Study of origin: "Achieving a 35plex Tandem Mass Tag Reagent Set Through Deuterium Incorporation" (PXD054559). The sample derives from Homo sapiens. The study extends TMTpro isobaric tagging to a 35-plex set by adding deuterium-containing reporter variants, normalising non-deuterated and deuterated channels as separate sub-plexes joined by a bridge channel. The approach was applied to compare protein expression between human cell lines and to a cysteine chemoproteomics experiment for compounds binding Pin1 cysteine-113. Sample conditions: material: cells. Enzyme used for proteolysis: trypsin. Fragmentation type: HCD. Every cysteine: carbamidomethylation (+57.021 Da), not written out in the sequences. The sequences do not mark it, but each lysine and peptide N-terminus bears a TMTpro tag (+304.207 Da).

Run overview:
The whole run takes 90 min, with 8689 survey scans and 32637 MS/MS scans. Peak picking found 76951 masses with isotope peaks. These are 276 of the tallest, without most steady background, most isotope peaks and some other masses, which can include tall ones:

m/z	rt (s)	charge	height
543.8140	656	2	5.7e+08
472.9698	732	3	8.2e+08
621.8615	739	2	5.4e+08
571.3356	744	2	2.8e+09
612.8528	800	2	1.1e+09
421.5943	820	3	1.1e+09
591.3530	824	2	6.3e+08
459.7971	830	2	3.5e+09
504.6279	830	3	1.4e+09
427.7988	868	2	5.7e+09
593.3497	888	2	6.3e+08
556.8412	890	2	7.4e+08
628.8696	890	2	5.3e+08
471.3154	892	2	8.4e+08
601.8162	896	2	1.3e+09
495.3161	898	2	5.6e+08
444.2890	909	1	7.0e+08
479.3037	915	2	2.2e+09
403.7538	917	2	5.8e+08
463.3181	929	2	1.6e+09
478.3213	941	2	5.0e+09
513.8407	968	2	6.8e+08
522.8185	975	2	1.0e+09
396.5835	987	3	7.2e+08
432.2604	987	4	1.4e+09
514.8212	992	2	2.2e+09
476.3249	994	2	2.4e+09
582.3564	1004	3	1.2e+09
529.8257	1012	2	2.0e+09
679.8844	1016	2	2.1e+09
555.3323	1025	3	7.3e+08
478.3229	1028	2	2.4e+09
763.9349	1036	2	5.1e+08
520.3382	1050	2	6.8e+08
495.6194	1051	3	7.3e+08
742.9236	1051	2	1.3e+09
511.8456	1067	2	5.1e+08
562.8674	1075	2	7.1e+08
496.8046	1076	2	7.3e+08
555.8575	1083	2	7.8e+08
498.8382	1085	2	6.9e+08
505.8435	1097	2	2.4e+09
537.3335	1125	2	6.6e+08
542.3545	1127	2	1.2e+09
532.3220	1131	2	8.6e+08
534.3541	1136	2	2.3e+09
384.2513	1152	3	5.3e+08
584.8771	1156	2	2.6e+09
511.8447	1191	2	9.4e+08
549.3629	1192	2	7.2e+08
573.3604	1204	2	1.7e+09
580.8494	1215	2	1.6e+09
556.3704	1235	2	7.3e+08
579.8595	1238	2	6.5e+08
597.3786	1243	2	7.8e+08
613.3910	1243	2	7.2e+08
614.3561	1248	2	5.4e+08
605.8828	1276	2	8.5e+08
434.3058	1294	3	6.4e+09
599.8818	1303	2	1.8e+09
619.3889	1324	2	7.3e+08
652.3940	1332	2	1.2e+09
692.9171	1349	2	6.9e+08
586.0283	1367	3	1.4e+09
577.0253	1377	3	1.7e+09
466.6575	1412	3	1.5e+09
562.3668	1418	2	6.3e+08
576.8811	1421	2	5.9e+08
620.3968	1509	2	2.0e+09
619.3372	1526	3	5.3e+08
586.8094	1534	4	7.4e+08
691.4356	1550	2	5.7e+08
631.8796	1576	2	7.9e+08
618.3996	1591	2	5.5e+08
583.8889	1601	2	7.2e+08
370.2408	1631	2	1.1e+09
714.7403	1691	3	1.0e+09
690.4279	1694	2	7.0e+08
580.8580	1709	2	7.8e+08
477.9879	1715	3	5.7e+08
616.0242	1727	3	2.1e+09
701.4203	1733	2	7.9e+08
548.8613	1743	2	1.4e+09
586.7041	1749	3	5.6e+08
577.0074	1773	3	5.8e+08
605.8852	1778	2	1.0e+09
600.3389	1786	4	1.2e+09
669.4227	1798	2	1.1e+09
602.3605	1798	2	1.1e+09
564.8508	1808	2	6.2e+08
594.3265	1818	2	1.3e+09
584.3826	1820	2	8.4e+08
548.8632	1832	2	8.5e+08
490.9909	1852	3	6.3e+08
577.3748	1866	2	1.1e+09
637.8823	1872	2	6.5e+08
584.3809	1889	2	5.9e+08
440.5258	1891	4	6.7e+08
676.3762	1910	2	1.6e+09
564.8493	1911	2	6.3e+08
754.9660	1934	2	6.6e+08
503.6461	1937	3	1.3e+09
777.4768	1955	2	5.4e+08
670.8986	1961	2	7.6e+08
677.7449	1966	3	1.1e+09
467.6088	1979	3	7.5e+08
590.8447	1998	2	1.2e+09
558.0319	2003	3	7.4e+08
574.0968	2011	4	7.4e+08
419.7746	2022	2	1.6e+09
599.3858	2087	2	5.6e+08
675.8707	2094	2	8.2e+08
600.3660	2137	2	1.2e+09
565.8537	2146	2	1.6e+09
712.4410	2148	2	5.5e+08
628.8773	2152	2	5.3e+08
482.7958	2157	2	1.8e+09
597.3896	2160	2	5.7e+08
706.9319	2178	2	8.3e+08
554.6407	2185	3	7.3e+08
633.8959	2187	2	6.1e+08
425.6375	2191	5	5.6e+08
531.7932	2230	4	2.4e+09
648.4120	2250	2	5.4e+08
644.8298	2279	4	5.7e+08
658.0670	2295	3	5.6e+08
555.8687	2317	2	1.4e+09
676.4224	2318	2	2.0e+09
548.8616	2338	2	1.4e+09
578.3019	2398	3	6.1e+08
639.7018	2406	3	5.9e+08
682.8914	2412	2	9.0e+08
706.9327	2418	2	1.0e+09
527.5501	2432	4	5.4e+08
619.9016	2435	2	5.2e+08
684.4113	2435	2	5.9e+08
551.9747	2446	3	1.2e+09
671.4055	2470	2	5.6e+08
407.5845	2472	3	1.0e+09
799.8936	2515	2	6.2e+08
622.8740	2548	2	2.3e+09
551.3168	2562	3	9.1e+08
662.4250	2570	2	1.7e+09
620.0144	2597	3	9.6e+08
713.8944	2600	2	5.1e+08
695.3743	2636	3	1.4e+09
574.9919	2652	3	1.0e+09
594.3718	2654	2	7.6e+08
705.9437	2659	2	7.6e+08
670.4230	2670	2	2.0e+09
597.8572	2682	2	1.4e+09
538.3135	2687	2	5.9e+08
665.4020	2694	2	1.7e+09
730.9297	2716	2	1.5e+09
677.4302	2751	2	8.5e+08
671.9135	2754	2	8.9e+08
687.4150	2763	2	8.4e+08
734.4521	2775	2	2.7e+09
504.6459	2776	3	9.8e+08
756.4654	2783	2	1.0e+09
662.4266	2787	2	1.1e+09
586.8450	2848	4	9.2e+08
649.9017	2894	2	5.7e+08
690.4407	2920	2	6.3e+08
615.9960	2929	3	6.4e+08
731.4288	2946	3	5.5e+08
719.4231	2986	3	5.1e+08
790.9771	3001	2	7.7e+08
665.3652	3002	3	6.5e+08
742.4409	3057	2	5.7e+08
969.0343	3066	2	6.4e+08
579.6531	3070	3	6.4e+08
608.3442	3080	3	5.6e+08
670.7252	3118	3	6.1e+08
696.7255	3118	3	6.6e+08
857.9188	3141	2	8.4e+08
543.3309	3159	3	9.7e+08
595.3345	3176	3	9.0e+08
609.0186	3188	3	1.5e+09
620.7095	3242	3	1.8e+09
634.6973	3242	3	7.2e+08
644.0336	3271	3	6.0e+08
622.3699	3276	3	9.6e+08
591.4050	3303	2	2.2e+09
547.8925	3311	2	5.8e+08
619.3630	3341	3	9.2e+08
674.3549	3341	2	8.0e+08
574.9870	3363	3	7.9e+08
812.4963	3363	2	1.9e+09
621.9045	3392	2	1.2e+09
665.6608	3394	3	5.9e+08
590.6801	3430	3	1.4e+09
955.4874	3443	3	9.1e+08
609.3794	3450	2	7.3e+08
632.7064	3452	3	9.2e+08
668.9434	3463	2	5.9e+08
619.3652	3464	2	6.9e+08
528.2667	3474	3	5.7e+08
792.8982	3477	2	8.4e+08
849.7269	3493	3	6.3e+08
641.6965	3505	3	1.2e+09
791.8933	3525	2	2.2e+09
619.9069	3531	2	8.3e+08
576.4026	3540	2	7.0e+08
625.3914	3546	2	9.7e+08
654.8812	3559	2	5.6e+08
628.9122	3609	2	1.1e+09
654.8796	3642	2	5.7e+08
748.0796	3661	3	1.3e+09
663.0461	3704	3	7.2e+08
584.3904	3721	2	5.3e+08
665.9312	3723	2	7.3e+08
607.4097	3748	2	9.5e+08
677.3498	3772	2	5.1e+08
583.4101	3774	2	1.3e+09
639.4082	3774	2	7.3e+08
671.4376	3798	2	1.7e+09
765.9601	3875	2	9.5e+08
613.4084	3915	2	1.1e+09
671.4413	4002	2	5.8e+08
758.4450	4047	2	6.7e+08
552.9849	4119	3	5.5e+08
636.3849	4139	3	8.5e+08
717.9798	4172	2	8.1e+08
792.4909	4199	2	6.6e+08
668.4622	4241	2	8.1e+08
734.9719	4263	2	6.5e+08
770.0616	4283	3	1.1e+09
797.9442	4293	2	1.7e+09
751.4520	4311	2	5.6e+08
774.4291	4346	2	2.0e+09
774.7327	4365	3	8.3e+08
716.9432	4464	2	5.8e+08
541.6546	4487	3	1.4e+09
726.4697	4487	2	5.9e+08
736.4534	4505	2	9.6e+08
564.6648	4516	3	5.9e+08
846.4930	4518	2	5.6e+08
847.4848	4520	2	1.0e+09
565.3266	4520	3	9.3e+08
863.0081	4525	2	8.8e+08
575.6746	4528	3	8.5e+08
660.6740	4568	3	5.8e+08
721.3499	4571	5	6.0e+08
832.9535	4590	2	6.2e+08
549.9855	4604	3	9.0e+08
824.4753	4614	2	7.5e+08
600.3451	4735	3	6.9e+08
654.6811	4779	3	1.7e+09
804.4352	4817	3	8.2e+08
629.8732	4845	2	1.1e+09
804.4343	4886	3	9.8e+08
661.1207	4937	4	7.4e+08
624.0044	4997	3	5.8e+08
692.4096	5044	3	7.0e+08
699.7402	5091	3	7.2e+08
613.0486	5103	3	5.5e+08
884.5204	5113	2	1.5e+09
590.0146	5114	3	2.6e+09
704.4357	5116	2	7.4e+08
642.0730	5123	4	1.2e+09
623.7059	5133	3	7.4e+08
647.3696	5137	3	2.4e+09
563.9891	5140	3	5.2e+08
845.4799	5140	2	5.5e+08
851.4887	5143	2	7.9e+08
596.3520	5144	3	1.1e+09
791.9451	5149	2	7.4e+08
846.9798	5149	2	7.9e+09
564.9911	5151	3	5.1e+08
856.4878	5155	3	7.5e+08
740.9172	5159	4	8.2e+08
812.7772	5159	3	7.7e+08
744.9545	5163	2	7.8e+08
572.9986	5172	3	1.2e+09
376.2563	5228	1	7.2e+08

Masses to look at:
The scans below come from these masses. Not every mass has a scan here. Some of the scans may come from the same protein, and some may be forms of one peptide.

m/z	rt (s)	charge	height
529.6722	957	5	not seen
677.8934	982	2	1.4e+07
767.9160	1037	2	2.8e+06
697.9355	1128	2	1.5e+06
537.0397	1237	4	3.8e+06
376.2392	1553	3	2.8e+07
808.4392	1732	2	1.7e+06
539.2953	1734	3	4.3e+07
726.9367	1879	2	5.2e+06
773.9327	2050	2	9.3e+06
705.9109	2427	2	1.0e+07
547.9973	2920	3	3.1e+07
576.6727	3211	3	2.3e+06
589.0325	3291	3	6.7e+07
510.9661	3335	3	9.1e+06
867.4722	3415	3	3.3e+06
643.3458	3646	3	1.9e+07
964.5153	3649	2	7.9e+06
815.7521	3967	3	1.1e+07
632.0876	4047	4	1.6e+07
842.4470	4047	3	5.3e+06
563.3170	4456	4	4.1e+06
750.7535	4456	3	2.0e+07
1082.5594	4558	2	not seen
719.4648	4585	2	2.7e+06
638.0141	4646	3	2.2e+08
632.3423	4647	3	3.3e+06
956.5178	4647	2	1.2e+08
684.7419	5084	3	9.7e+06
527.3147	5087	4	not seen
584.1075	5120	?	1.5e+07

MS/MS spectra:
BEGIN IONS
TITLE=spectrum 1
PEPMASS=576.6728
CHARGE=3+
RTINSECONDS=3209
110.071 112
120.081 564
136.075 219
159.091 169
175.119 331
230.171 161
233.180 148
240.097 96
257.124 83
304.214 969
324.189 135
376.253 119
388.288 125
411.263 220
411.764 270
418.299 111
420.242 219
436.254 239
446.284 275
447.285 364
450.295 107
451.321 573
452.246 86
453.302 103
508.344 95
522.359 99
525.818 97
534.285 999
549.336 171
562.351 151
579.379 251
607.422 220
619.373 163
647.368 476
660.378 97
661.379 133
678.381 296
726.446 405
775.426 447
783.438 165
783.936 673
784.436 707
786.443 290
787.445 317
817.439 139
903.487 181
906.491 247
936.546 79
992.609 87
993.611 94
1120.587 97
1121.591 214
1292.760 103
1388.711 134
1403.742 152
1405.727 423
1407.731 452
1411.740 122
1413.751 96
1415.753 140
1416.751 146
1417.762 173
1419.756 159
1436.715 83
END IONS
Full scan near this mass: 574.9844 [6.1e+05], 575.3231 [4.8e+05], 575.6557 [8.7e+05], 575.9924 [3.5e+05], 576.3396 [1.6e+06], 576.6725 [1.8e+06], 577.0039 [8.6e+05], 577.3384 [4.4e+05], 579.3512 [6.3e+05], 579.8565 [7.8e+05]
Peaks accounted for:
175.119 y1
304.214 y2++
411.263 y4++
411.764 y4++ 13C
436.254 b1
549.336 b2
607.422 y2
678.381 b3
906.491 b5
936.546 y5
1120.587 b7
1121.591 b7 13C
Best hit: MLELDVDKR picked at isotope +1
Certainty: 0.99
Protein: Mitogen-activated protein kinase 13 (MAPK13, O15264)

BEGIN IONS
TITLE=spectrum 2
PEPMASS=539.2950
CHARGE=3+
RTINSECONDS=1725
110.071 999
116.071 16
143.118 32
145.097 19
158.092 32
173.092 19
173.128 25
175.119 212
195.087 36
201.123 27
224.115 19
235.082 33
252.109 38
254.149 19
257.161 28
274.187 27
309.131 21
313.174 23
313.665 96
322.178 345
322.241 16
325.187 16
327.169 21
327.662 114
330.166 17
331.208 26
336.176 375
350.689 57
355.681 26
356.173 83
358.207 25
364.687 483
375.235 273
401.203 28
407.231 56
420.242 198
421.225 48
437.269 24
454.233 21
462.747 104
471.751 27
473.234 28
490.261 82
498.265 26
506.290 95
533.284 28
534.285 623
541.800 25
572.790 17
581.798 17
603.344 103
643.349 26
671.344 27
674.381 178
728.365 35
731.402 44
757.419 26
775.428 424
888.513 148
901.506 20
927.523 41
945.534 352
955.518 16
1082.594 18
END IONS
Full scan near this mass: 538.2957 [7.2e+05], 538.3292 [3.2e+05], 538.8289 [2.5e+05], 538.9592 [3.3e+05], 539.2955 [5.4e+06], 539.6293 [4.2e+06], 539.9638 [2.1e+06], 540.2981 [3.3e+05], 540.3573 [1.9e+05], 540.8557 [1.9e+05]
Peaks accounted for:
110.071 immonium H
145.097 int. TA-CO
158.092 y1-NH3
173.092 int. TA
173.128 int. TV-CO
175.119 y1
195.087 int. HG
201.123 int. TV
224.115 int. NH-CO
252.109 int. NH
257.161 y2-NH3
274.187 y2
309.131 int. NHG
327.169 b3-H2O++
327.662 b3-NH3++
330.166 int. LDT
336.176 b3++
355.681 b4-H2O++
356.173 b4-NH3++
358.207 y3-NH3
364.687 b4++
375.235 y3
401.203 int. TALD
420.242 b1
421.225 b5++
462.747 b6-H2O++
471.751 b6++
473.234 y4-NH3
490.261 y4
498.265 b7-H2O++
506.290 a2
534.285 b2
541.800 y10++
603.344 y5
643.349 a3
671.344 b3
674.381 y6
728.365 b4
757.419 y7-H2O
775.428 y7
888.513 y8
927.523 y9-H2O
945.534 y9
1082.594 y10
Best hit: DNHGLTALDTVR
Certainty: 0.99
Protein: Ankyrin repeat and SAM domain-containing protein 1A (ANKS1A, Q92625)

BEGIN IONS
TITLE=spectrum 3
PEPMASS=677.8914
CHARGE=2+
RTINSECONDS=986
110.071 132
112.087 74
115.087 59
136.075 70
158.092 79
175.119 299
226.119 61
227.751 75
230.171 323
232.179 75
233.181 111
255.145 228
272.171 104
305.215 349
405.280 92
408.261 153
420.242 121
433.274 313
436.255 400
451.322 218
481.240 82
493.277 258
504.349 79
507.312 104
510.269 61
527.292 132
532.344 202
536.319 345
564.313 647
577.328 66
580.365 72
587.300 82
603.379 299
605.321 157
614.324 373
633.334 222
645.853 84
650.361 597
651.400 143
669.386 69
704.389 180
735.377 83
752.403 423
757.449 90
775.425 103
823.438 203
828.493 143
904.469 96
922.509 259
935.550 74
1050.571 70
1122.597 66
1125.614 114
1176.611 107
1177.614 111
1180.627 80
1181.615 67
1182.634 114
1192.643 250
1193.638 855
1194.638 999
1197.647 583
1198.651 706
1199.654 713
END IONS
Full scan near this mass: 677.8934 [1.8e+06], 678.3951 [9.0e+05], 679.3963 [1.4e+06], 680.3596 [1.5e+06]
Peaks accounted for:
112.087 immonium R-NH3
158.092 y1-NH3
175.119 y1
226.119 int. APG
255.145 y2-NH3
272.171 y2
305.215 tag ion
405.280 a1
433.274 b1
481.240 int. PGAPSA
504.349 a2
510.269 y5-NH3
527.292 y5
532.344 b2
603.379 b3
669.386 parent-NH3++
735.377 y8-NH3
752.403 y8
757.449 b5
823.438 y9
828.493 b6
922.509 y10
Best hit: QVAPGAPSAPR
Certainty: 0.99
Protein: Protein LSM14 homolog A (LSM14A, Q8ND56)

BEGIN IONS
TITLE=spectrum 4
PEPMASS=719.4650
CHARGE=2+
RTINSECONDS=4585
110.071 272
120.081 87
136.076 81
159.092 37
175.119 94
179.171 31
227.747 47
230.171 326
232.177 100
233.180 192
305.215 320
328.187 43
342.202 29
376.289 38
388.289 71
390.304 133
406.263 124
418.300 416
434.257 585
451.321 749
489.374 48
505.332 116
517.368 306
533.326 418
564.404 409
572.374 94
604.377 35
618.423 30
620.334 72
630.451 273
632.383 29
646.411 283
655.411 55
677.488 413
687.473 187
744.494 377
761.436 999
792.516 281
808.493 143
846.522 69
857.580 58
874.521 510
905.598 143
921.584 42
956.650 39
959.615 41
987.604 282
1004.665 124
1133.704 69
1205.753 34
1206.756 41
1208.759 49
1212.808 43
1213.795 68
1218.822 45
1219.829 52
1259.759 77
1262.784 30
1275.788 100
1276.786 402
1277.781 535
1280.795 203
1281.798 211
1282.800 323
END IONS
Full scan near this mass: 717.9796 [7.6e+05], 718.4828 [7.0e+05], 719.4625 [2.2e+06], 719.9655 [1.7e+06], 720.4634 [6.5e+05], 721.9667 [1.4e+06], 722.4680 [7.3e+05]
Peaks accounted for:
305.215 tag ion
328.187 int. VID
342.202 int. IDL
406.263 a1
434.257 b1
451.321 y1
505.332 a2
533.326 b2
564.404 y2
646.411 b3
677.488 y3
761.436 b4
792.516 y4
846.522 a5
874.521 b5
905.598 y5
959.615 a6
987.604 b6
1004.665 y6
Best hit: EVIDLLK
Certainty: 0.98
Protein: Kinectin (KTN1, Q86UP2) (or a close relative)

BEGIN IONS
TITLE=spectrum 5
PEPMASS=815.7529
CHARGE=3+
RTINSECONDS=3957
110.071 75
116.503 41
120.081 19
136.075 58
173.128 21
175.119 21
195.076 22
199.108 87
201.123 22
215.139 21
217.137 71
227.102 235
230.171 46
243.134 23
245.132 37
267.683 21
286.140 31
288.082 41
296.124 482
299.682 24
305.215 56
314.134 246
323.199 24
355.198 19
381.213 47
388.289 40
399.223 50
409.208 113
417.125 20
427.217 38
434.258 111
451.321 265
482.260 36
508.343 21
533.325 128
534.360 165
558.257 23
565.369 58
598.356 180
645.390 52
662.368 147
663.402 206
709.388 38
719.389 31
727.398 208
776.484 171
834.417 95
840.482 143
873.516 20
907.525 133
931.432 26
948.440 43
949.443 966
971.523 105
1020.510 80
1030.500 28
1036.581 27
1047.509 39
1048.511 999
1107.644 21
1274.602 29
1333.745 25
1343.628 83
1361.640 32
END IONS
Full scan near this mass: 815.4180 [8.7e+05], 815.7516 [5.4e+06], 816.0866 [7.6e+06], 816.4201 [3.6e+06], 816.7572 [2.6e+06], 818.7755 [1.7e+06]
Peaks accounted for:
173.128 int. SI-CO
199.108 int. PE-CO
201.123 int. SI
215.139 int. LE-CO
217.137 int. IM-CO
227.102 int. PE
243.134 int. LE
245.132 int. IM
267.683 y2-CH4SO++
286.140 int. VEG
288.082 int. GDD
296.124 int. PES-H2O
299.682 y2++
305.215 tag ion
314.134 int. PES
355.198 y3-H2O++
417.125 int. EGDD
427.217 int. PESI
434.258 b1
451.321 y1
533.325 b2
534.360 y2-CH4SO
558.257 int. PESIM
598.356 y2
662.368 b3
663.402 y3-CH4SO
709.388 y3-H2O
719.389 b4
727.398 y3
776.484 y4-CH4SO
834.417 b5
840.482 y4
907.525 y5-CH4SO
931.432 b6-H2O
949.443 b6
971.523 y5
1020.510 a7
1030.500 b7-H2O
1048.511 b7
1107.644 y7-CH4SO
1274.602 b9
1343.628 b10-H2O
1361.640 b10
Best hit: EVEGDDVPESIMLEM(+15.99)K
Certainty: 0.99
Protein: Heterogeneous nuclear ribonucleoprotein U-like protein 2 (HNRNPUL2, Q1KMD3)

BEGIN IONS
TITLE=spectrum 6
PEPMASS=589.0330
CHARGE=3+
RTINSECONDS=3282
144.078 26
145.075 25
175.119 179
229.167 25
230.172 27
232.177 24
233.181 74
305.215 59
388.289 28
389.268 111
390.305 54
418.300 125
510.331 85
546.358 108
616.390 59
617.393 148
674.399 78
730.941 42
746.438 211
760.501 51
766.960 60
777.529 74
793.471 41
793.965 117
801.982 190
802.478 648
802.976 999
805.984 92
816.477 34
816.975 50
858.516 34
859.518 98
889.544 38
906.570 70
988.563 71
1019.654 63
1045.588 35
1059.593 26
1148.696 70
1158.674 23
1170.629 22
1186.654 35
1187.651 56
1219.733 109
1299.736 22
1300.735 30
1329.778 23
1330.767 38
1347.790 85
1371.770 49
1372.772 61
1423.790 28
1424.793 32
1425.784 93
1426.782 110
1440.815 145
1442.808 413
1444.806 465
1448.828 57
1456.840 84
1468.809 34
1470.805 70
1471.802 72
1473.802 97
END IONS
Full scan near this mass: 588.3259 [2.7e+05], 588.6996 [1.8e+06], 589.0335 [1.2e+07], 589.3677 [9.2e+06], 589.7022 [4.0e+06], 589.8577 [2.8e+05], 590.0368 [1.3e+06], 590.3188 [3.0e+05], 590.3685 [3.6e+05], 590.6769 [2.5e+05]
Peaks accounted for:
175.119 y1
305.215 tag ion
390.305 a1
418.300 b1
510.331 y6++
546.358 b2
617.393 b3
674.399 y9++
746.438 b4
859.518 b5
889.544 y5-NH3
906.570 y5
1019.654 y6
1148.696 y7
1219.733 y8
1329.778 y9-H2O
1330.767 y9-NH3
1347.790 y9
Best hit: IQAELKELGR
Certainty: 0.45
Also possible: IQALEEKLGR (prob. 0.15); IQALEKELGR (prob. 0.10)

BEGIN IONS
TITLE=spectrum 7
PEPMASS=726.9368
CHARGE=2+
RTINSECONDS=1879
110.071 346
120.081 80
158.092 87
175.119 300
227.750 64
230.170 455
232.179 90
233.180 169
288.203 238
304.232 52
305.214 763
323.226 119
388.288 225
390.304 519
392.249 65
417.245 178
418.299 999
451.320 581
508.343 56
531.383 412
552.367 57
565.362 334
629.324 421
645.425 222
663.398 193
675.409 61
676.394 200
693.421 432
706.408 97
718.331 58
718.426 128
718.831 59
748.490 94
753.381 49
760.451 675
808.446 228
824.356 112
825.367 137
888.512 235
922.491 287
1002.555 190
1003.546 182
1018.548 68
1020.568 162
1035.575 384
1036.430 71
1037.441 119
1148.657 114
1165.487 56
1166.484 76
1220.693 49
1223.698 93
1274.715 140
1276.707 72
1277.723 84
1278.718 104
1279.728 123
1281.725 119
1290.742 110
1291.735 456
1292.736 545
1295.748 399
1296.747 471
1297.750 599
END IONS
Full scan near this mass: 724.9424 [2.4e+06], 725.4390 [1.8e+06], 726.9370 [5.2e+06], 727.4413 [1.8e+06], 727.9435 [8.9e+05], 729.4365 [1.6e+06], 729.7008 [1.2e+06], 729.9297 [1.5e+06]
Peaks accounted for:
305.214 tag ion
390.304 a1
418.299 b1
451.320 y1
531.383 b2
565.362 y2
645.425 b3
675.409 y3-H2O
676.394 y3-NH3
693.421 y3
718.426 parent-NH3++
760.451 b4
808.446 y4
888.512 b5
922.491 y5
1002.555 b6
1018.548 y6-NH3
1035.575 y6
Best hit: ILNDQNK
Certainty: 0.99
Protein: Kinectin (KTN1, Q86UP2)

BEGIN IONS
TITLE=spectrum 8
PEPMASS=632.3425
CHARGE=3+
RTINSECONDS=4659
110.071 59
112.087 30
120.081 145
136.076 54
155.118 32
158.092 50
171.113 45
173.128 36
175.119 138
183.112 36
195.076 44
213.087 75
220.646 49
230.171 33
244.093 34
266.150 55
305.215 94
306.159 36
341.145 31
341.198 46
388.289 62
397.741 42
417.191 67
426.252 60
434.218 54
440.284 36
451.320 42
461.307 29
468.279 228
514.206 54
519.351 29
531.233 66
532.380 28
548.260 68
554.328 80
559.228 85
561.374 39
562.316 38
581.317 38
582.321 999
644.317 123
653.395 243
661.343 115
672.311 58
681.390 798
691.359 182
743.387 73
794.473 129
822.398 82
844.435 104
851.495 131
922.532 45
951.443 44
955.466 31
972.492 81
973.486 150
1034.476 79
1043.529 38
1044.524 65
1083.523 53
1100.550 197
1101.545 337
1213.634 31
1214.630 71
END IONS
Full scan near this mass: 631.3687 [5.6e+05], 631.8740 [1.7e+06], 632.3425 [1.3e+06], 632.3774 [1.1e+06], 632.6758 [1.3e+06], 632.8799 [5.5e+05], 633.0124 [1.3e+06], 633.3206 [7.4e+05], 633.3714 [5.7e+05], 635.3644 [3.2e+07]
Peaks accounted for: nothing assigned
Best hit: no reliable match

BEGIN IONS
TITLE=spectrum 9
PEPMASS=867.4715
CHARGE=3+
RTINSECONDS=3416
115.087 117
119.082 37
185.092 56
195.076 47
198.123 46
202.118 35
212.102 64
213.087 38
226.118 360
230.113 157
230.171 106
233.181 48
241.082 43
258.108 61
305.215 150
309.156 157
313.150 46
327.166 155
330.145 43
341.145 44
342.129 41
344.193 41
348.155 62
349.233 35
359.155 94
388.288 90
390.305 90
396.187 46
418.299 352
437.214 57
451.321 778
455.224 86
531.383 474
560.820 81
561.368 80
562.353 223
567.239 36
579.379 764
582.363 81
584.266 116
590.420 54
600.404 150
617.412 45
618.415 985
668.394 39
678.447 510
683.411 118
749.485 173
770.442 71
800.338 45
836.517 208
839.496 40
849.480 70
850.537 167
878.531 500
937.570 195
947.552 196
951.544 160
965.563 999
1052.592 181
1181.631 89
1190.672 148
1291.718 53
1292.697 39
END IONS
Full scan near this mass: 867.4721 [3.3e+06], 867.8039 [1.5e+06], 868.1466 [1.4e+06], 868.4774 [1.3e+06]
Peaks accounted for:
185.092 int. SP
198.123 int. PQ-CO
202.118 int. QT-CO
212.102 int. QT-H2O
226.118 int. PQ
230.113 int. QT
258.108 int. QE
305.215 tag ion
309.156 int. PQT-H2O
313.150 int. SPQ
327.166 int. PQT
330.145 int. SPY-H2O
341.145 int. TQE-H2O
348.155 int. SPY
359.155 int. TQE
390.305 a1
418.299 b1
451.321 y1
455.224 int. PQTQ
531.383 b2
561.368 y2-H2O
562.353 y2-NH3
579.379 y2
584.266 int. PQTQE
590.420 a3
600.404 b3-H2O
618.415 b3
678.447 y3
749.485 y4
836.517 y5
850.537 a5
878.531 b5
937.570 a6
947.552 b6-H2O
951.544 y6
965.563 b6
1052.592 y7
1181.631 y8
1190.672 b8
1291.718 b9
Best hit: LLSPYSPQTQETDSAVQK
Certainty: 0.99
Protein: Disco-interacting protein 2 homolog B (DIP2B, Q9P265)

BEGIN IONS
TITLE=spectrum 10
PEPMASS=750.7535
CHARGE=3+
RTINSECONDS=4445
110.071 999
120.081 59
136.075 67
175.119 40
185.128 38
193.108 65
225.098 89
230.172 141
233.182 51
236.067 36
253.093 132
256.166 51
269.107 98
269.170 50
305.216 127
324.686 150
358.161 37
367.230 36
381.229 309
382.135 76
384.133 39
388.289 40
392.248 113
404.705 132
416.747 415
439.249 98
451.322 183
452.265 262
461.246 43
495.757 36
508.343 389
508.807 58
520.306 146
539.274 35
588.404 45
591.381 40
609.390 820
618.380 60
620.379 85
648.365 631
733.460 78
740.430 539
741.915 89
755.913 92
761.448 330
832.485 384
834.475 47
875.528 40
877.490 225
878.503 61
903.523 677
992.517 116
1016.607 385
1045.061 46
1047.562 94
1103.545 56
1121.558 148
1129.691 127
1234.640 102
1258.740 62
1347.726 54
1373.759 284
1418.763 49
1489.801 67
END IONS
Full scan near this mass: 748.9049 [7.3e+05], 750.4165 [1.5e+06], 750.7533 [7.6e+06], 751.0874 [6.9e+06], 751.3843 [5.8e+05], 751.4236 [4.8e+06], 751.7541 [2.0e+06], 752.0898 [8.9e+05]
Peaks accounted for:
110.071 immonium H
185.128 int. IA
225.098 int. DH-CO
253.093 int. DH
256.166 int. IAA
269.107 int. HM
305.216 tag ion
358.161 int. IED
382.135 int. EDH
384.133 int. DHM
392.248 b1
439.249 y5++
451.322 y1
508.343 y2
520.306 b2
591.381 y3-H2O
609.390 y3
648.365 b3
740.430 y4
755.913 b11++
761.448 b4
832.485 b5
875.528 a6
877.490 y5
903.523 b6
992.517 y6
1016.607 b7
1103.545 y7-H2O
1121.558 y7
1129.691 b8
1234.640 y8
1258.740 b9
1347.726 y9
1373.759 b10
1418.763 y10
1489.801 y11
Best hit: SQQIAALIEDHMTGK
Certainty: 0.99
Protein: Ankyrin repeat and SAM domain-containing protein 1A (ANKS1A, Q92625)

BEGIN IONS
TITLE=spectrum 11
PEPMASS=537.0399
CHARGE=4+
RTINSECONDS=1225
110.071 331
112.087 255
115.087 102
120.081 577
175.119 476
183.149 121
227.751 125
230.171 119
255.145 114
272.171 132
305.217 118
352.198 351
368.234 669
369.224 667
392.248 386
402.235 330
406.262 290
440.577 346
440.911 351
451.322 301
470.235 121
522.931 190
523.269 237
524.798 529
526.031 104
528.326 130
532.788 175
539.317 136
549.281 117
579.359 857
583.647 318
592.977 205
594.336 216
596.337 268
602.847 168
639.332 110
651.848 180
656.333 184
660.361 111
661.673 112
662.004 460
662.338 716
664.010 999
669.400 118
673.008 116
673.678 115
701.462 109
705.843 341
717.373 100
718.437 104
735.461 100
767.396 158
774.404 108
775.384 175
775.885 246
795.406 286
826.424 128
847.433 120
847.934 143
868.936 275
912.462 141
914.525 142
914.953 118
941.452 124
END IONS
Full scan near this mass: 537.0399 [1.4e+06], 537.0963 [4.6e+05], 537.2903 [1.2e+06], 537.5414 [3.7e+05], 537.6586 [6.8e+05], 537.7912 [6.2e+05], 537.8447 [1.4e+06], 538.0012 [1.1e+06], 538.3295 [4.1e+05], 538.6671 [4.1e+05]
Peaks accounted for:
112.087 immonium R-NH3
120.081 immonium F
175.119 y1
255.145 y2-NH3
272.171 y2
305.217 tag ion
352.198 y3-NH3
368.234 y6++
369.224 y3
392.248 b1
402.235 y10+++
440.577 y11+++
440.911 y11+++ 13C
470.235 int. DRPT
522.931 b11+++
523.269 b11+++ 13C
524.798 y9++
532.788 parent-NH3++++
539.317 b2
549.281 b7++
579.359 y5
592.977 b13+++
594.336 y10-NH3++
596.337 b3
602.847 y10++
651.848 y11-NH3++
660.361 y11++
705.843 b10++
718.437 y6-NH3
735.461 y6
775.384 b11-NH3++
775.885 b11-NH3++ 13C
795.406 y14-NH3++
826.424 b5
868.936 y15-NH3++
941.452 b6
Best hit: SFGTEDRPTDRPIPPR
Certainty: 0.99
Protein: Protein LSM14 homolog A (LSM14A, Q8ND56)

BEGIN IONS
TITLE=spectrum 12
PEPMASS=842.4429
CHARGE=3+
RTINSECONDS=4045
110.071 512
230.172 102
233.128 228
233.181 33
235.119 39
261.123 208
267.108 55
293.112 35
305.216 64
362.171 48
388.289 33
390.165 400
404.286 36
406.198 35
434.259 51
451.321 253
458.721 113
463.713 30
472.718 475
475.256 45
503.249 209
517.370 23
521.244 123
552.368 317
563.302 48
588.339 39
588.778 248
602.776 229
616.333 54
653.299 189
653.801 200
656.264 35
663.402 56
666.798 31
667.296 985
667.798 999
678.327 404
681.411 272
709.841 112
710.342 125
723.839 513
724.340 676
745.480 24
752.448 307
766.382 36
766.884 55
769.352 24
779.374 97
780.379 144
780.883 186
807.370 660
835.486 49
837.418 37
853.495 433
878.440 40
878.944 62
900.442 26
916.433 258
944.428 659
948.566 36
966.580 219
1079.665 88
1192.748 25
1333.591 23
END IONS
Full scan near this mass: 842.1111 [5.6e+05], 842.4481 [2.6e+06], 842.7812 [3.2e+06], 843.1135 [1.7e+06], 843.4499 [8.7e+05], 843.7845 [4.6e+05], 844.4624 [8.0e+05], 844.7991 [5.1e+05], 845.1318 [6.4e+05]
Peaks accounted for:
110.071 immonium H
233.128 int. PY-CO
235.119 int. HP
261.123 int. PY
267.108 int. EH
293.112 int. YE
305.216 tag ion
390.165 int. PYE
406.198 int. YEL
434.259 b1
451.321 y1
463.713 b5-H2O++
472.718 b5++
503.249 int. PYEL
521.244 b6++
552.368 y2
563.302 b2
602.776 b7++
616.333 int. PYELL
663.402 y3-H2O
667.296 b8++
667.798 b8++ 13C
678.327 b3
681.411 y3
723.839 b9++
724.340 b9++ 13C
752.448 y4
779.374 a4
780.379 b10++
780.883 b10++ 13C
807.370 b4
835.486 y5-H2O
853.495 y5
878.440 b12-H2O++
878.944 b12-H2O++ 13C
916.433 a5
944.428 b5
948.566 y6-H2O
966.580 y6
1079.665 y7
1192.748 y8
1333.591 b8
Best hit: EEDEHPYELLLTAETK
Certainty: 0.90
Protein: Ankyrin repeat and SAM domain-containing protein 1A (ANKS1A, Q92625)

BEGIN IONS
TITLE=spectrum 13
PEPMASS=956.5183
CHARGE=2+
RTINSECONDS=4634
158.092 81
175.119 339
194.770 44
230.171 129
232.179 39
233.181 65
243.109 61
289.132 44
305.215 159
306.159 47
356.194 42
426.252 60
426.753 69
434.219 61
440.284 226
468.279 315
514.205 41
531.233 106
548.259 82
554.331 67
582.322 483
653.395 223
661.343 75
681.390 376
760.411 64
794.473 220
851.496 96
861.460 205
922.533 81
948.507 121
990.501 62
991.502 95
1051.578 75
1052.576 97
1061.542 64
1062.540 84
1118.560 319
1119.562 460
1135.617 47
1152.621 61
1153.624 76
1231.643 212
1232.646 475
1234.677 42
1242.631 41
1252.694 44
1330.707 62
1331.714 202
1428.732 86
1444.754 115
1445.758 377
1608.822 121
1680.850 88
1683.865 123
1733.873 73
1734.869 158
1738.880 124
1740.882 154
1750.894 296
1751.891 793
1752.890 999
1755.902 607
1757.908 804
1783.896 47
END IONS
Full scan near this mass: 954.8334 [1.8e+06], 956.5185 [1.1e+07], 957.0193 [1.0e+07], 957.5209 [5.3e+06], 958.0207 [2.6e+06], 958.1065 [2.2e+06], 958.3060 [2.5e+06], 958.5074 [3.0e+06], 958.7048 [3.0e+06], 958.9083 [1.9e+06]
Peaks accounted for:
158.092 y1-NH3
175.119 y1
289.132 y2-NH3
305.215 tag ion
306.159 y2
356.194 int. LNQ
434.219 y3
440.284 a1
468.279 b1
531.233 y4-NH3
548.259 y4
554.331 a2
582.322 b2
653.395 a3
661.343 y5
681.390 b3
760.411 y6
794.473 b4
851.496 b5
861.460 y7
922.533 b6
990.501 y8
1051.578 b7
1052.576 b7 13C
1061.542 y9
1062.540 y9 13C
1118.560 y10
1152.621 b8
1153.624 b8 13C
1231.643 y11
1234.677 b9-NH3
1330.707 y12
1444.754 y13
Best hit: YNVLGAETVLNQMR
Certainty: 0.99
Protein: Heterogeneous nuclear ribonucleoprotein U-like protein 2 (HNRNPUL2, Q1KMD3)

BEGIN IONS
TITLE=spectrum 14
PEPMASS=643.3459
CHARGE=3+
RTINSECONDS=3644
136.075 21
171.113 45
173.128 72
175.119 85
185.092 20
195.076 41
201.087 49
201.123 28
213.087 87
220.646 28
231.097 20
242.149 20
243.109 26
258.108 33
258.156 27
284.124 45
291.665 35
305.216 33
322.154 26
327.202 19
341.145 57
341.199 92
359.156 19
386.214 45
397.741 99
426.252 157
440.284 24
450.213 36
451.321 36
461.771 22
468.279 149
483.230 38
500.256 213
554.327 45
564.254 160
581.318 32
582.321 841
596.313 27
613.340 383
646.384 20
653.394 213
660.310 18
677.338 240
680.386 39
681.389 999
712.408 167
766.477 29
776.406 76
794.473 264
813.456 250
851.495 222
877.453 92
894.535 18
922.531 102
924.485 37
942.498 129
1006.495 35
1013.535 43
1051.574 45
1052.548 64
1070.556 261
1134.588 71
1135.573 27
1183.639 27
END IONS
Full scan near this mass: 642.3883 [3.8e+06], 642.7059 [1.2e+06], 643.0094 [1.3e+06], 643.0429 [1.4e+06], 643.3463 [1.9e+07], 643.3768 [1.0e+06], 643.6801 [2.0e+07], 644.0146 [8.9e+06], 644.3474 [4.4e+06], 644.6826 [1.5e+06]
Relative to scan 13, the neutral mass is about 15.99 Da heavier. The peaks in common include scan 13's b1, b2, b3, b4, b5, b6, b7 and y1. Shifted by that mass: that scan's y2 to 322.154, y3 to 450.213, y4 to 564.254, y5 to 677.338, y6 to 776.406.
Peaks accounted for:
136.075 immonium Y
171.113 int. LG
173.128 int. TV-CO
175.119 y1
201.087 int. AE
201.123 int. TV
213.087 int. ET-H2O
231.097 int. ET
242.149 int. LGA
243.109 int. NQ
258.108 int. GAE
258.156 y2-CH4SO
305.216 tag ion
322.154 y2
327.202 int. NVL
359.156 int. GAET
386.214 y3-CH4SO
440.284 a1
450.213 y3
468.279 b1
500.256 y4-CH4SO
554.327 a2
564.254 y4
582.321 b2
613.340 y5-CH4SO
653.394 a3
660.310 y5-NH3
677.338 y5
681.389 b3
712.408 y6-CH4SO
766.477 a4
776.406 y6
794.473 b4
813.456 y7-CH4SO
851.495 b5
877.453 y7
894.535 a6
922.531 b6
942.498 y8-CH4SO
1006.495 y8
1013.535 y9-CH4SO
1051.574 b7
1070.556 y10-CH4SO
1183.639 y11-CH4SO
Best hit: YNVLGAETVLNQM(+15.99)R
Certainty: 0.99
Protein: Heterogeneous nuclear ribonucleoprotein U-like protein 2 (HNRNPUL2, Q1KMD3)

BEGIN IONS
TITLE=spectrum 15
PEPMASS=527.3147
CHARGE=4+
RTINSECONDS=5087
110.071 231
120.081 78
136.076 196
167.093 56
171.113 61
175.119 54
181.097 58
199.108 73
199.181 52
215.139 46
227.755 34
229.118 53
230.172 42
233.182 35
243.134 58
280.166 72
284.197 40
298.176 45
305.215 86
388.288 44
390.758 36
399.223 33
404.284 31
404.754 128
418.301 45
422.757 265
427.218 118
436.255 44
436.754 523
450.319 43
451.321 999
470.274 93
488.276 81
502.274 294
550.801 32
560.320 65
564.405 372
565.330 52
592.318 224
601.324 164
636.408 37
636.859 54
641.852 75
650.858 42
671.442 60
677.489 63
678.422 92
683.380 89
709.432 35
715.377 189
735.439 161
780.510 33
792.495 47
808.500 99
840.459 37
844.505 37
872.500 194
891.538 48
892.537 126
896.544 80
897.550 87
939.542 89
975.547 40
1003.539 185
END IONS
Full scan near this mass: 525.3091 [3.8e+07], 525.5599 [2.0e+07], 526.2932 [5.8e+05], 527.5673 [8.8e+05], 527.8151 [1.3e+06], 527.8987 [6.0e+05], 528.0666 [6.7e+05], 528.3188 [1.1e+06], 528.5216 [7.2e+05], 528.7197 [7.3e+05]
Peaks accounted for:
110.071 immonium H
171.113 int. LG
181.097 int. PT-H2O
199.108 int. PT
215.139 int. EL-CO
229.118 int. VE
243.134 int. EL
280.166 int. PTV-H2O
284.197 int. LLG
298.176 int. PTV
305.215 tag ion
427.218 int. PTVE
436.754 b5++
451.321 y1
502.274 b6++
550.801 b7++
564.405 y2
565.330 b2
592.318 b8-H2O++
601.324 b8++
641.852 b9-H2O++
650.858 b9++
671.442 b4-CH4SO
677.489 y3
678.422 b3
715.377 b10++
735.439 b4
808.500 b5-CH4SO
844.505 a5
872.500 b5
939.542 b6-CH4SO
975.547 a6
1003.539 b6
Best hit: M(+15.99)LLGHMPTVELLK
Certainty: 0.99
Protein: PCI domain-containing protein 2 (PCID2, Q5JVF3)

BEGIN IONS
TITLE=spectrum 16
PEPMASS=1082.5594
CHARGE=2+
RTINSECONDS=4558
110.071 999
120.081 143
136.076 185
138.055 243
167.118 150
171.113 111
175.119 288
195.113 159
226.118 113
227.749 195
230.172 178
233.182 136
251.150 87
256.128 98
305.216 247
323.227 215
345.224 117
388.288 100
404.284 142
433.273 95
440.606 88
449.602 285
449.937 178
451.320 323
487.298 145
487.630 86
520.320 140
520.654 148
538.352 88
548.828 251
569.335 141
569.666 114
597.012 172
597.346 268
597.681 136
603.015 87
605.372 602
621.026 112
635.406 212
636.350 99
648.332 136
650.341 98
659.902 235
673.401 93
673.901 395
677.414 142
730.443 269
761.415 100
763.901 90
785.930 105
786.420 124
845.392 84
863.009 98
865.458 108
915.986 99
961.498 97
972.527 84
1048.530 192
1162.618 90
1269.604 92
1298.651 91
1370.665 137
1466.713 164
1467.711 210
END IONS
Peaks accounted for: nothing assigned
Best hit: unidentified

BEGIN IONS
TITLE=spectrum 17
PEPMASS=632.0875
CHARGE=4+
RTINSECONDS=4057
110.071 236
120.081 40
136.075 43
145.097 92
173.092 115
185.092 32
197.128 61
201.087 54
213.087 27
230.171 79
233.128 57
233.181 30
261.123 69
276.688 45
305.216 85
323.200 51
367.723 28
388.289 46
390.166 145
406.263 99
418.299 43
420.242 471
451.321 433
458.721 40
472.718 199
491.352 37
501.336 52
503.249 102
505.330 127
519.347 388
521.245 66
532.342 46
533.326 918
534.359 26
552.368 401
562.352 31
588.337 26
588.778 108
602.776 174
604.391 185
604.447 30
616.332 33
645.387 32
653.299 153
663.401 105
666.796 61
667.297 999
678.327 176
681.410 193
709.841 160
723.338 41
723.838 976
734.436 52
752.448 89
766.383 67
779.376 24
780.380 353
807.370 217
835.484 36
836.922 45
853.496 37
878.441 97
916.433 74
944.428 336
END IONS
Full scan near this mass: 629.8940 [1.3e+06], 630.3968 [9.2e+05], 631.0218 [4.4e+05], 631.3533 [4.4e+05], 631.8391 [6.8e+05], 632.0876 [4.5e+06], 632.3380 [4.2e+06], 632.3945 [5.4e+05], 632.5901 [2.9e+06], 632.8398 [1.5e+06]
The same neutral mass as scan 12, at another charge and at about the same time. Shared peaks include that scan's b8++, b9++, b10++, y1, y2, y3, y4 and y5.
Peaks accounted for:
110.071 immonium H
136.075 immonium Y
145.097 int. TA-CO
173.092 int. TA
201.087 int. AE
233.128 int. PY-CO
261.123 int. PY
276.688 y2++
305.216 tag ion
367.723 y4-H2O++
390.166 int. PYE
406.263 a1
451.321 y1
472.718 b5++
503.249 int. PYEL
521.245 b6++
534.359 y2-H2O
552.368 y2
602.776 b7++
616.332 int. PYELL
663.401 y3-H2O
667.297 b8++
678.327 b3
681.410 y3
723.838 b9++
734.436 y4-H2O
752.448 y4
779.376 a4
780.380 b10++
807.370 b4
835.484 y5-H2O
836.922 b11++
853.496 y5
878.441 b12-H2O++
916.433 a5
944.428 b5
Best hit: EEDEHPYELLLTAETK
Certainty: 0.99
Protein: Ankyrin repeat and SAM domain-containing protein 1A (ANKS1A, Q92625)

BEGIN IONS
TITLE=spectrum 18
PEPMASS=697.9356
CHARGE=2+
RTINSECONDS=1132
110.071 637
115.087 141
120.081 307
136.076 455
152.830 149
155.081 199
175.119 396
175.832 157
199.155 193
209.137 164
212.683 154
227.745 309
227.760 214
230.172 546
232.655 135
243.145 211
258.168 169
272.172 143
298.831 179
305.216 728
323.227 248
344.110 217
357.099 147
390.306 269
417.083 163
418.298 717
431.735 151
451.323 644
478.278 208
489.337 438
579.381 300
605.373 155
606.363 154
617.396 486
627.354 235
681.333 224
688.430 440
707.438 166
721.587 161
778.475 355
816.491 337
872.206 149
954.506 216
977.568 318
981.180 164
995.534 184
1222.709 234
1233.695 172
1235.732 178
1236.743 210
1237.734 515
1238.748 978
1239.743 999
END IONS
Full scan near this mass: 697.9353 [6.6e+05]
Peaks accounted for:
305.216 tag ion
390.306 a1
418.298 b1
451.323 y1
489.337 b2
579.381 y2
617.396 b3
688.430 b4
707.438 y3
778.475 y4
816.491 b5
977.568 y6
Best hit: LAQAQQK
Certainty: 0.99
Protein: Kinesin-like protein KIF7 (KIF7, Q2M1P5)

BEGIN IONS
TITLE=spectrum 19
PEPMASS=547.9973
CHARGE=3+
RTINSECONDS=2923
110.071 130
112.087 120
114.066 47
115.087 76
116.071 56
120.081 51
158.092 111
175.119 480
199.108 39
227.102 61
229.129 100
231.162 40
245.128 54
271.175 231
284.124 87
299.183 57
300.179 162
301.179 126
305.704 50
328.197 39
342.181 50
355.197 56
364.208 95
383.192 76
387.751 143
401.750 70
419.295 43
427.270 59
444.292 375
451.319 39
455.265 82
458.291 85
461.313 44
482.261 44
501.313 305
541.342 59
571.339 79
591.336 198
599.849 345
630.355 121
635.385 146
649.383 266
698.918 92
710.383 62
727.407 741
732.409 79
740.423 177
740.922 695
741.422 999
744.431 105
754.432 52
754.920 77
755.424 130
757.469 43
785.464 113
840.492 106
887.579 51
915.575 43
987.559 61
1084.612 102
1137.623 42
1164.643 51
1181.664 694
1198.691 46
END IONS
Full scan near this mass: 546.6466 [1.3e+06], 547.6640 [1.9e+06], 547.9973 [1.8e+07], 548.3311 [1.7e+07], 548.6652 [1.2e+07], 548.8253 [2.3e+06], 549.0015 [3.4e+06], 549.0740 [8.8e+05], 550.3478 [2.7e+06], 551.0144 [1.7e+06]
Peaks accounted for:
112.087 immonium R-NH3
120.081 immonium F
158.092 y1-NH3
175.119 y1
199.108 int. PE-CO
227.102 int. PE
229.129 y2-NH3
231.162 b1++
245.128 int. PF
271.175 b2-NH3++
284.124 int. PEG
328.197 y3-NH3
342.181 int. PPF
364.208 y7++
383.192 int. PEGV
401.750 b4++
427.270 y4-NH3
444.292 y4
455.265 int. PPFI
458.291 b5++
461.313 b1
482.261 int. PEGVV
501.313 y5
541.342 b2-NH3
571.339 b7++
591.336 y11++
599.849 b8++
630.355 y6
649.383 b9++
698.918 b10++
710.383 y7-NH3
727.407 y7
785.464 b4-NH3
840.492 y8
887.579 a5
915.575 b5
987.559 y9
1084.612 y10
1164.643 y11-NH3
1181.664 y11
1198.691 b8
Best hit: RPPFIPEGVVAR
Certainty: 0.99
Protein: GTP-binding protein 4 (GTPBP4, Q9BZE4)

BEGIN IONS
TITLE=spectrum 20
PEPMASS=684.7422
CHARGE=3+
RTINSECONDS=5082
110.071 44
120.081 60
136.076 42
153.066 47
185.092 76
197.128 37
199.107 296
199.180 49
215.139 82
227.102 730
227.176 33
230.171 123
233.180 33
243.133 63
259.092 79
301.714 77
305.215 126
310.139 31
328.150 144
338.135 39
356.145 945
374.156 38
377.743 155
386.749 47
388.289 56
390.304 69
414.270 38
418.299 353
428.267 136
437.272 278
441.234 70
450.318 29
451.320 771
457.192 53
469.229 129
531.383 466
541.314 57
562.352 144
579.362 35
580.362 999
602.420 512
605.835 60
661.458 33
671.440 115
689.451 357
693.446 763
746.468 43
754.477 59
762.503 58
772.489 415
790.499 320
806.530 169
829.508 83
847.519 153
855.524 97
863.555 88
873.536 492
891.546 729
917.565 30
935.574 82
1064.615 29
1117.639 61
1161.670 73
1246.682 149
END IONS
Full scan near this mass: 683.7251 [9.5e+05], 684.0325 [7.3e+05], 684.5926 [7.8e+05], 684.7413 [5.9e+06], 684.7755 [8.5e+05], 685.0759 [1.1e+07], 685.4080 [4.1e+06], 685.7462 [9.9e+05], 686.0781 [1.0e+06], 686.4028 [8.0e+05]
Peaks accounted for:
199.107 int. TP
199.180 int. IL-CO
215.139 int. EI-CO
227.102 int. PE
227.176 int. IL
243.133 int. EI
259.092 int. EE
305.215 tag ion
310.139 int. TPE-H2O
328.150 int. TPE
338.135 int. PEE-H2O
356.145 int. PEE
390.304 a1
418.299 b1
451.320 y1
457.192 int. TPEE
469.229 int. PEEI
531.383 b2
562.352 y2-H2O
580.362 y2
602.420 b3
661.458 a4
671.440 b4-H2O
689.451 b4
693.446 y3
762.503 a5
772.489 b5-H2O
790.499 b5
806.530 y4
863.555 a6
873.536 b6-H2O
891.546 b6
917.565 y5-H2O
935.574 y5
1064.615 y6
1117.639 b8
1161.670 y7
1246.682 b9
Best hit: LLASTTPEEILEK
Certainty: 0.99
Protein: UPF0235 protein C15orf40 (C15orf40, Q8WUR7)

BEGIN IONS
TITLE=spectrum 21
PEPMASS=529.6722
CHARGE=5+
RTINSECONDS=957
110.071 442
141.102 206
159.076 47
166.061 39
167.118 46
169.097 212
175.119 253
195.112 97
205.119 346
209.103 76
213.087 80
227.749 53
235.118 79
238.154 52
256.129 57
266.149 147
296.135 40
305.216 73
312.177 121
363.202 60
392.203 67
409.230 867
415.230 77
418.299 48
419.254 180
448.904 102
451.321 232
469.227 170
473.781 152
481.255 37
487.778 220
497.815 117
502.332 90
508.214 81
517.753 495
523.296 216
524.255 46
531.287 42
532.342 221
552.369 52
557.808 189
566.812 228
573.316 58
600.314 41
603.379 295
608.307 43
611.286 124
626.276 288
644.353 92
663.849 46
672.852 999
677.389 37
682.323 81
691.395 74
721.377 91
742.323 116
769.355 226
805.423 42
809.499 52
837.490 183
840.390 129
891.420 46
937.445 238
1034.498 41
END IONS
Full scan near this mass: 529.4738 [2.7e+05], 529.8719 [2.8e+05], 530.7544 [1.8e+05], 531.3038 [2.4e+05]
Peaks accounted for:
110.071 immonium H
141.102 int. AP-CO
159.076 int. AS
167.118 int. PP-CO
169.097 int. AP
175.119 y1
195.112 int. PP
205.119 y3++
209.103 int. HA
213.087 int. PD
235.118 int. PH
256.129 int. ASP
266.149 int. PPA
296.135 int. HAS
305.216 tag ion
312.177 y2
363.202 int. PPAP
392.203 y3-NH3
409.230 y3
419.254 b1
448.904 b10+++
469.227 y9++
481.255 b11+++
487.778 b6++
517.753 y10++
523.296 b7++
524.255 y4
531.287 int. PPAPPA
532.342 b2
557.808 b8-H2O++
566.812 b8++
603.379 b3
611.286 y5
663.849 b10-H2O++
672.852 b10++
682.323 y6
721.377 b11++
769.355 y7
805.423 b13++
809.499 a5
837.490 b5
840.390 y8
937.445 y9
1034.498 y10
Best hit: NLAPHHASPDPPAPPASASDPHR picked at isotope +1
Certainty: 0.99
Protein: Nuclear receptor corepressor 2 (NCOR2, Q9Y618)

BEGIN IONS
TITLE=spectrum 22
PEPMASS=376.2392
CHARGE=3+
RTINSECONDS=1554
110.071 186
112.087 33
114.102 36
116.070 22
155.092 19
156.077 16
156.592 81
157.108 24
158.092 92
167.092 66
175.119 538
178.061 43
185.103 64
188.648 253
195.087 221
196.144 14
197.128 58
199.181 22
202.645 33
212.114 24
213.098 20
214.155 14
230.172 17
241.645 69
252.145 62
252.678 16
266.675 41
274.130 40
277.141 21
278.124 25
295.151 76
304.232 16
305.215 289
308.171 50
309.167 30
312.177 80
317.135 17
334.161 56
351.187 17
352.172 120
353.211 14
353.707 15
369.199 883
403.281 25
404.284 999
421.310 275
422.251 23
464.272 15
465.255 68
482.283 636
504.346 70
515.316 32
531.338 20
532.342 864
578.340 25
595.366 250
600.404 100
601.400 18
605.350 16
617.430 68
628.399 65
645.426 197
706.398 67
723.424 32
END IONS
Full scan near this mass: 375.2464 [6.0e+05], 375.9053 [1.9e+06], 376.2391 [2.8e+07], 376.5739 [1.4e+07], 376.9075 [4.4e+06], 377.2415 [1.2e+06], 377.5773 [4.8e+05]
Peaks accounted for:
110.071 immonium H
112.087 immonium R-NH3
156.592 y2++
157.108 y1-H2O
158.092 y1-NH3
167.092 int. GH-CO
175.119 y1
185.103 y3++
195.087 int. GH
241.645 y4++
295.151 y2-NH3
305.215 tag ion
308.171 int. LGH
312.177 y2
351.187 y3-H2O
352.172 y3-NH3
353.707 y6-NH3++
369.199 y3
404.284 b1
464.272 y4-H2O
465.255 y4-NH3
482.283 y4
504.346 a2
515.316 b2-NH3
532.342 b2
578.340 y5-NH3
595.366 y5
617.430 a3
628.399 b3-NH3
645.426 b3
706.398 y6-NH3
723.424 y6
Best hit: VQLLGHR
Certainty: 0.99
Protein: Ankyrin repeat and SAM domain-containing protein 1A (ANKS1A, Q92625)

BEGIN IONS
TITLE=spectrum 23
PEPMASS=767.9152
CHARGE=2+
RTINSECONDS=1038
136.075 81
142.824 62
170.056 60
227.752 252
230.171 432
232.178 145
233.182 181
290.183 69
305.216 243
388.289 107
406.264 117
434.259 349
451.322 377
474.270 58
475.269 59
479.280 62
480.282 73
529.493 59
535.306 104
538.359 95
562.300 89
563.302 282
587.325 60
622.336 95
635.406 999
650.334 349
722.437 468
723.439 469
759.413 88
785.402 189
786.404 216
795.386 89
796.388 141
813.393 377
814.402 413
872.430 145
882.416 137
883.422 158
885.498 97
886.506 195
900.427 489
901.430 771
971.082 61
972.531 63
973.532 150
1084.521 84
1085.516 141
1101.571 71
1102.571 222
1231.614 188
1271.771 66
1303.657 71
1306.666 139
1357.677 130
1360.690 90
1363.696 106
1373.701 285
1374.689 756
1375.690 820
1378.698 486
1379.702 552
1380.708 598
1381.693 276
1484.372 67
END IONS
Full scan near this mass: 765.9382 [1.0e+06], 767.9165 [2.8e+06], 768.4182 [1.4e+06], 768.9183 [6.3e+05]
Peaks accounted for:
136.075 immonium Y
305.216 tag ion
406.264 a1
434.259 b1
451.322 y1
535.306 a2
538.359 y2
563.302 b2
622.336 a3
635.406 y3
650.334 b3
722.437 y4
759.413 parent-NH3++
785.402 a4
795.386 b4-H2O
813.393 b4
872.430 a5
882.416 b5-H2O
885.498 y5
900.427 b5
972.531 y6
1084.521 b7
1101.571 y7
Best hit: EESYSPSK
Certainty: 0.99
Protein: Remodeling and spacing factor 1 (RSF1, Q96T23)

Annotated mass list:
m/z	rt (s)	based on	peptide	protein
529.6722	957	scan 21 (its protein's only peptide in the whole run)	NLAPHHASPDPPAPPASASDPHR picked at isotope +1	NCOR2 (rests on one peptide)
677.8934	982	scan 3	QVAPGAPSAPR	LSM14A
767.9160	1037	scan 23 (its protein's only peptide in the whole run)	EESYSPSK	RSF1 (rests on one peptide)
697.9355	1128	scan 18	LAQAQQK	KIF7
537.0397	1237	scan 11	SFGTEDRPTDRPIPPR	LSM14A
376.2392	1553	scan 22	VQLLGHR	ANKS1A
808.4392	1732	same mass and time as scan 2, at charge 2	DNHGLTALDTVR	ANKS1A
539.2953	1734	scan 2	DNHGLTALDTVR	ANKS1A
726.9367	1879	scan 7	ILNDQNK	KTN1
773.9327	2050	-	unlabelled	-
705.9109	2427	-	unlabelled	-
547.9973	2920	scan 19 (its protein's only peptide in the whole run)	RPPFIPEGVVAR	GTPBP4 (rests on one peptide)
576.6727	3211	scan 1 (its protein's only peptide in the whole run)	MLELDVDKR picked at isotope +1	MAPK13 (rests on one peptide)
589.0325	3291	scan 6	IQAELKELGR (only a guess)	-
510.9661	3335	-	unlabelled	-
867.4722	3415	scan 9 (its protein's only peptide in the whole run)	LLSPYSPQTQETDSAVQK	DIP2B (rests on one peptide)
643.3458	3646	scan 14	YNVLGAETVLNQM(+15.99)R	HNRNPUL2
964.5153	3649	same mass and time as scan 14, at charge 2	YNVLGAETVLNQM(+15.99)R	HNRNPUL2
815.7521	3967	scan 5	EVEGDDVPESIMLEM(+15.99)K	HNRNPUL2
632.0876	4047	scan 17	EEDEHPYELLLTAETK	ANKS1A
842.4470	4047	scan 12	EEDEHPYELLLTAETK	ANKS1A
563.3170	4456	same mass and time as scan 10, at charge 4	SQQIAALIEDHMTGK	ANKS1A
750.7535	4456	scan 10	SQQIAALIEDHMTGK	ANKS1A
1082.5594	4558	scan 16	unlabelled	-
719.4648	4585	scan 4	EVIDLLK	KTN1 (or a close relative)
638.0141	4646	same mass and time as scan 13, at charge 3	YNVLGAETVLNQMR	HNRNPUL2
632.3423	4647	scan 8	unlabelled	-
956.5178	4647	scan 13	YNVLGAETVLNQMR	HNRNPUL2
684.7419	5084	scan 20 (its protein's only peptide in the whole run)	LLASTTPEEILEK	C15orf40 (rests on one peptide)
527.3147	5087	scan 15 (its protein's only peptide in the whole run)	M(+15.99)LLGHMPTVELLK	PCID2 (rests on one peptide)
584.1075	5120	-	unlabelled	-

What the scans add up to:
- Scans 2, 10, 12, 17 and 22: 4 peptides of Ankyrin repeat and SAM domain-containing protein 1A (ANKS1A, Q92625). These scans cover residues 277-288, 295-309, 449-464 and 816-822 of its 1134 residues.
- Scans 3 and 11: 2 peptides of Protein LSM14 homolog A (LSM14A, Q8ND56). These scans cover residues 43-58 and 259-269 of its 463 residues.
- Scans 4 and 7: 2 peptides of Kinectin (KTN1, Q86UP2). These scans cover residues 250-256 and 702-708 of its 1357 residues. 1 of the peptides could also come from a close relative.
- Scans 5, 13 and 14: 2 peptides of Heterogeneous nuclear ribonucleoprotein U-like protein 2 (HNRNPUL2, Q1KMD3). These scans cover residues 481-494 and 578-593 of its 747 residues.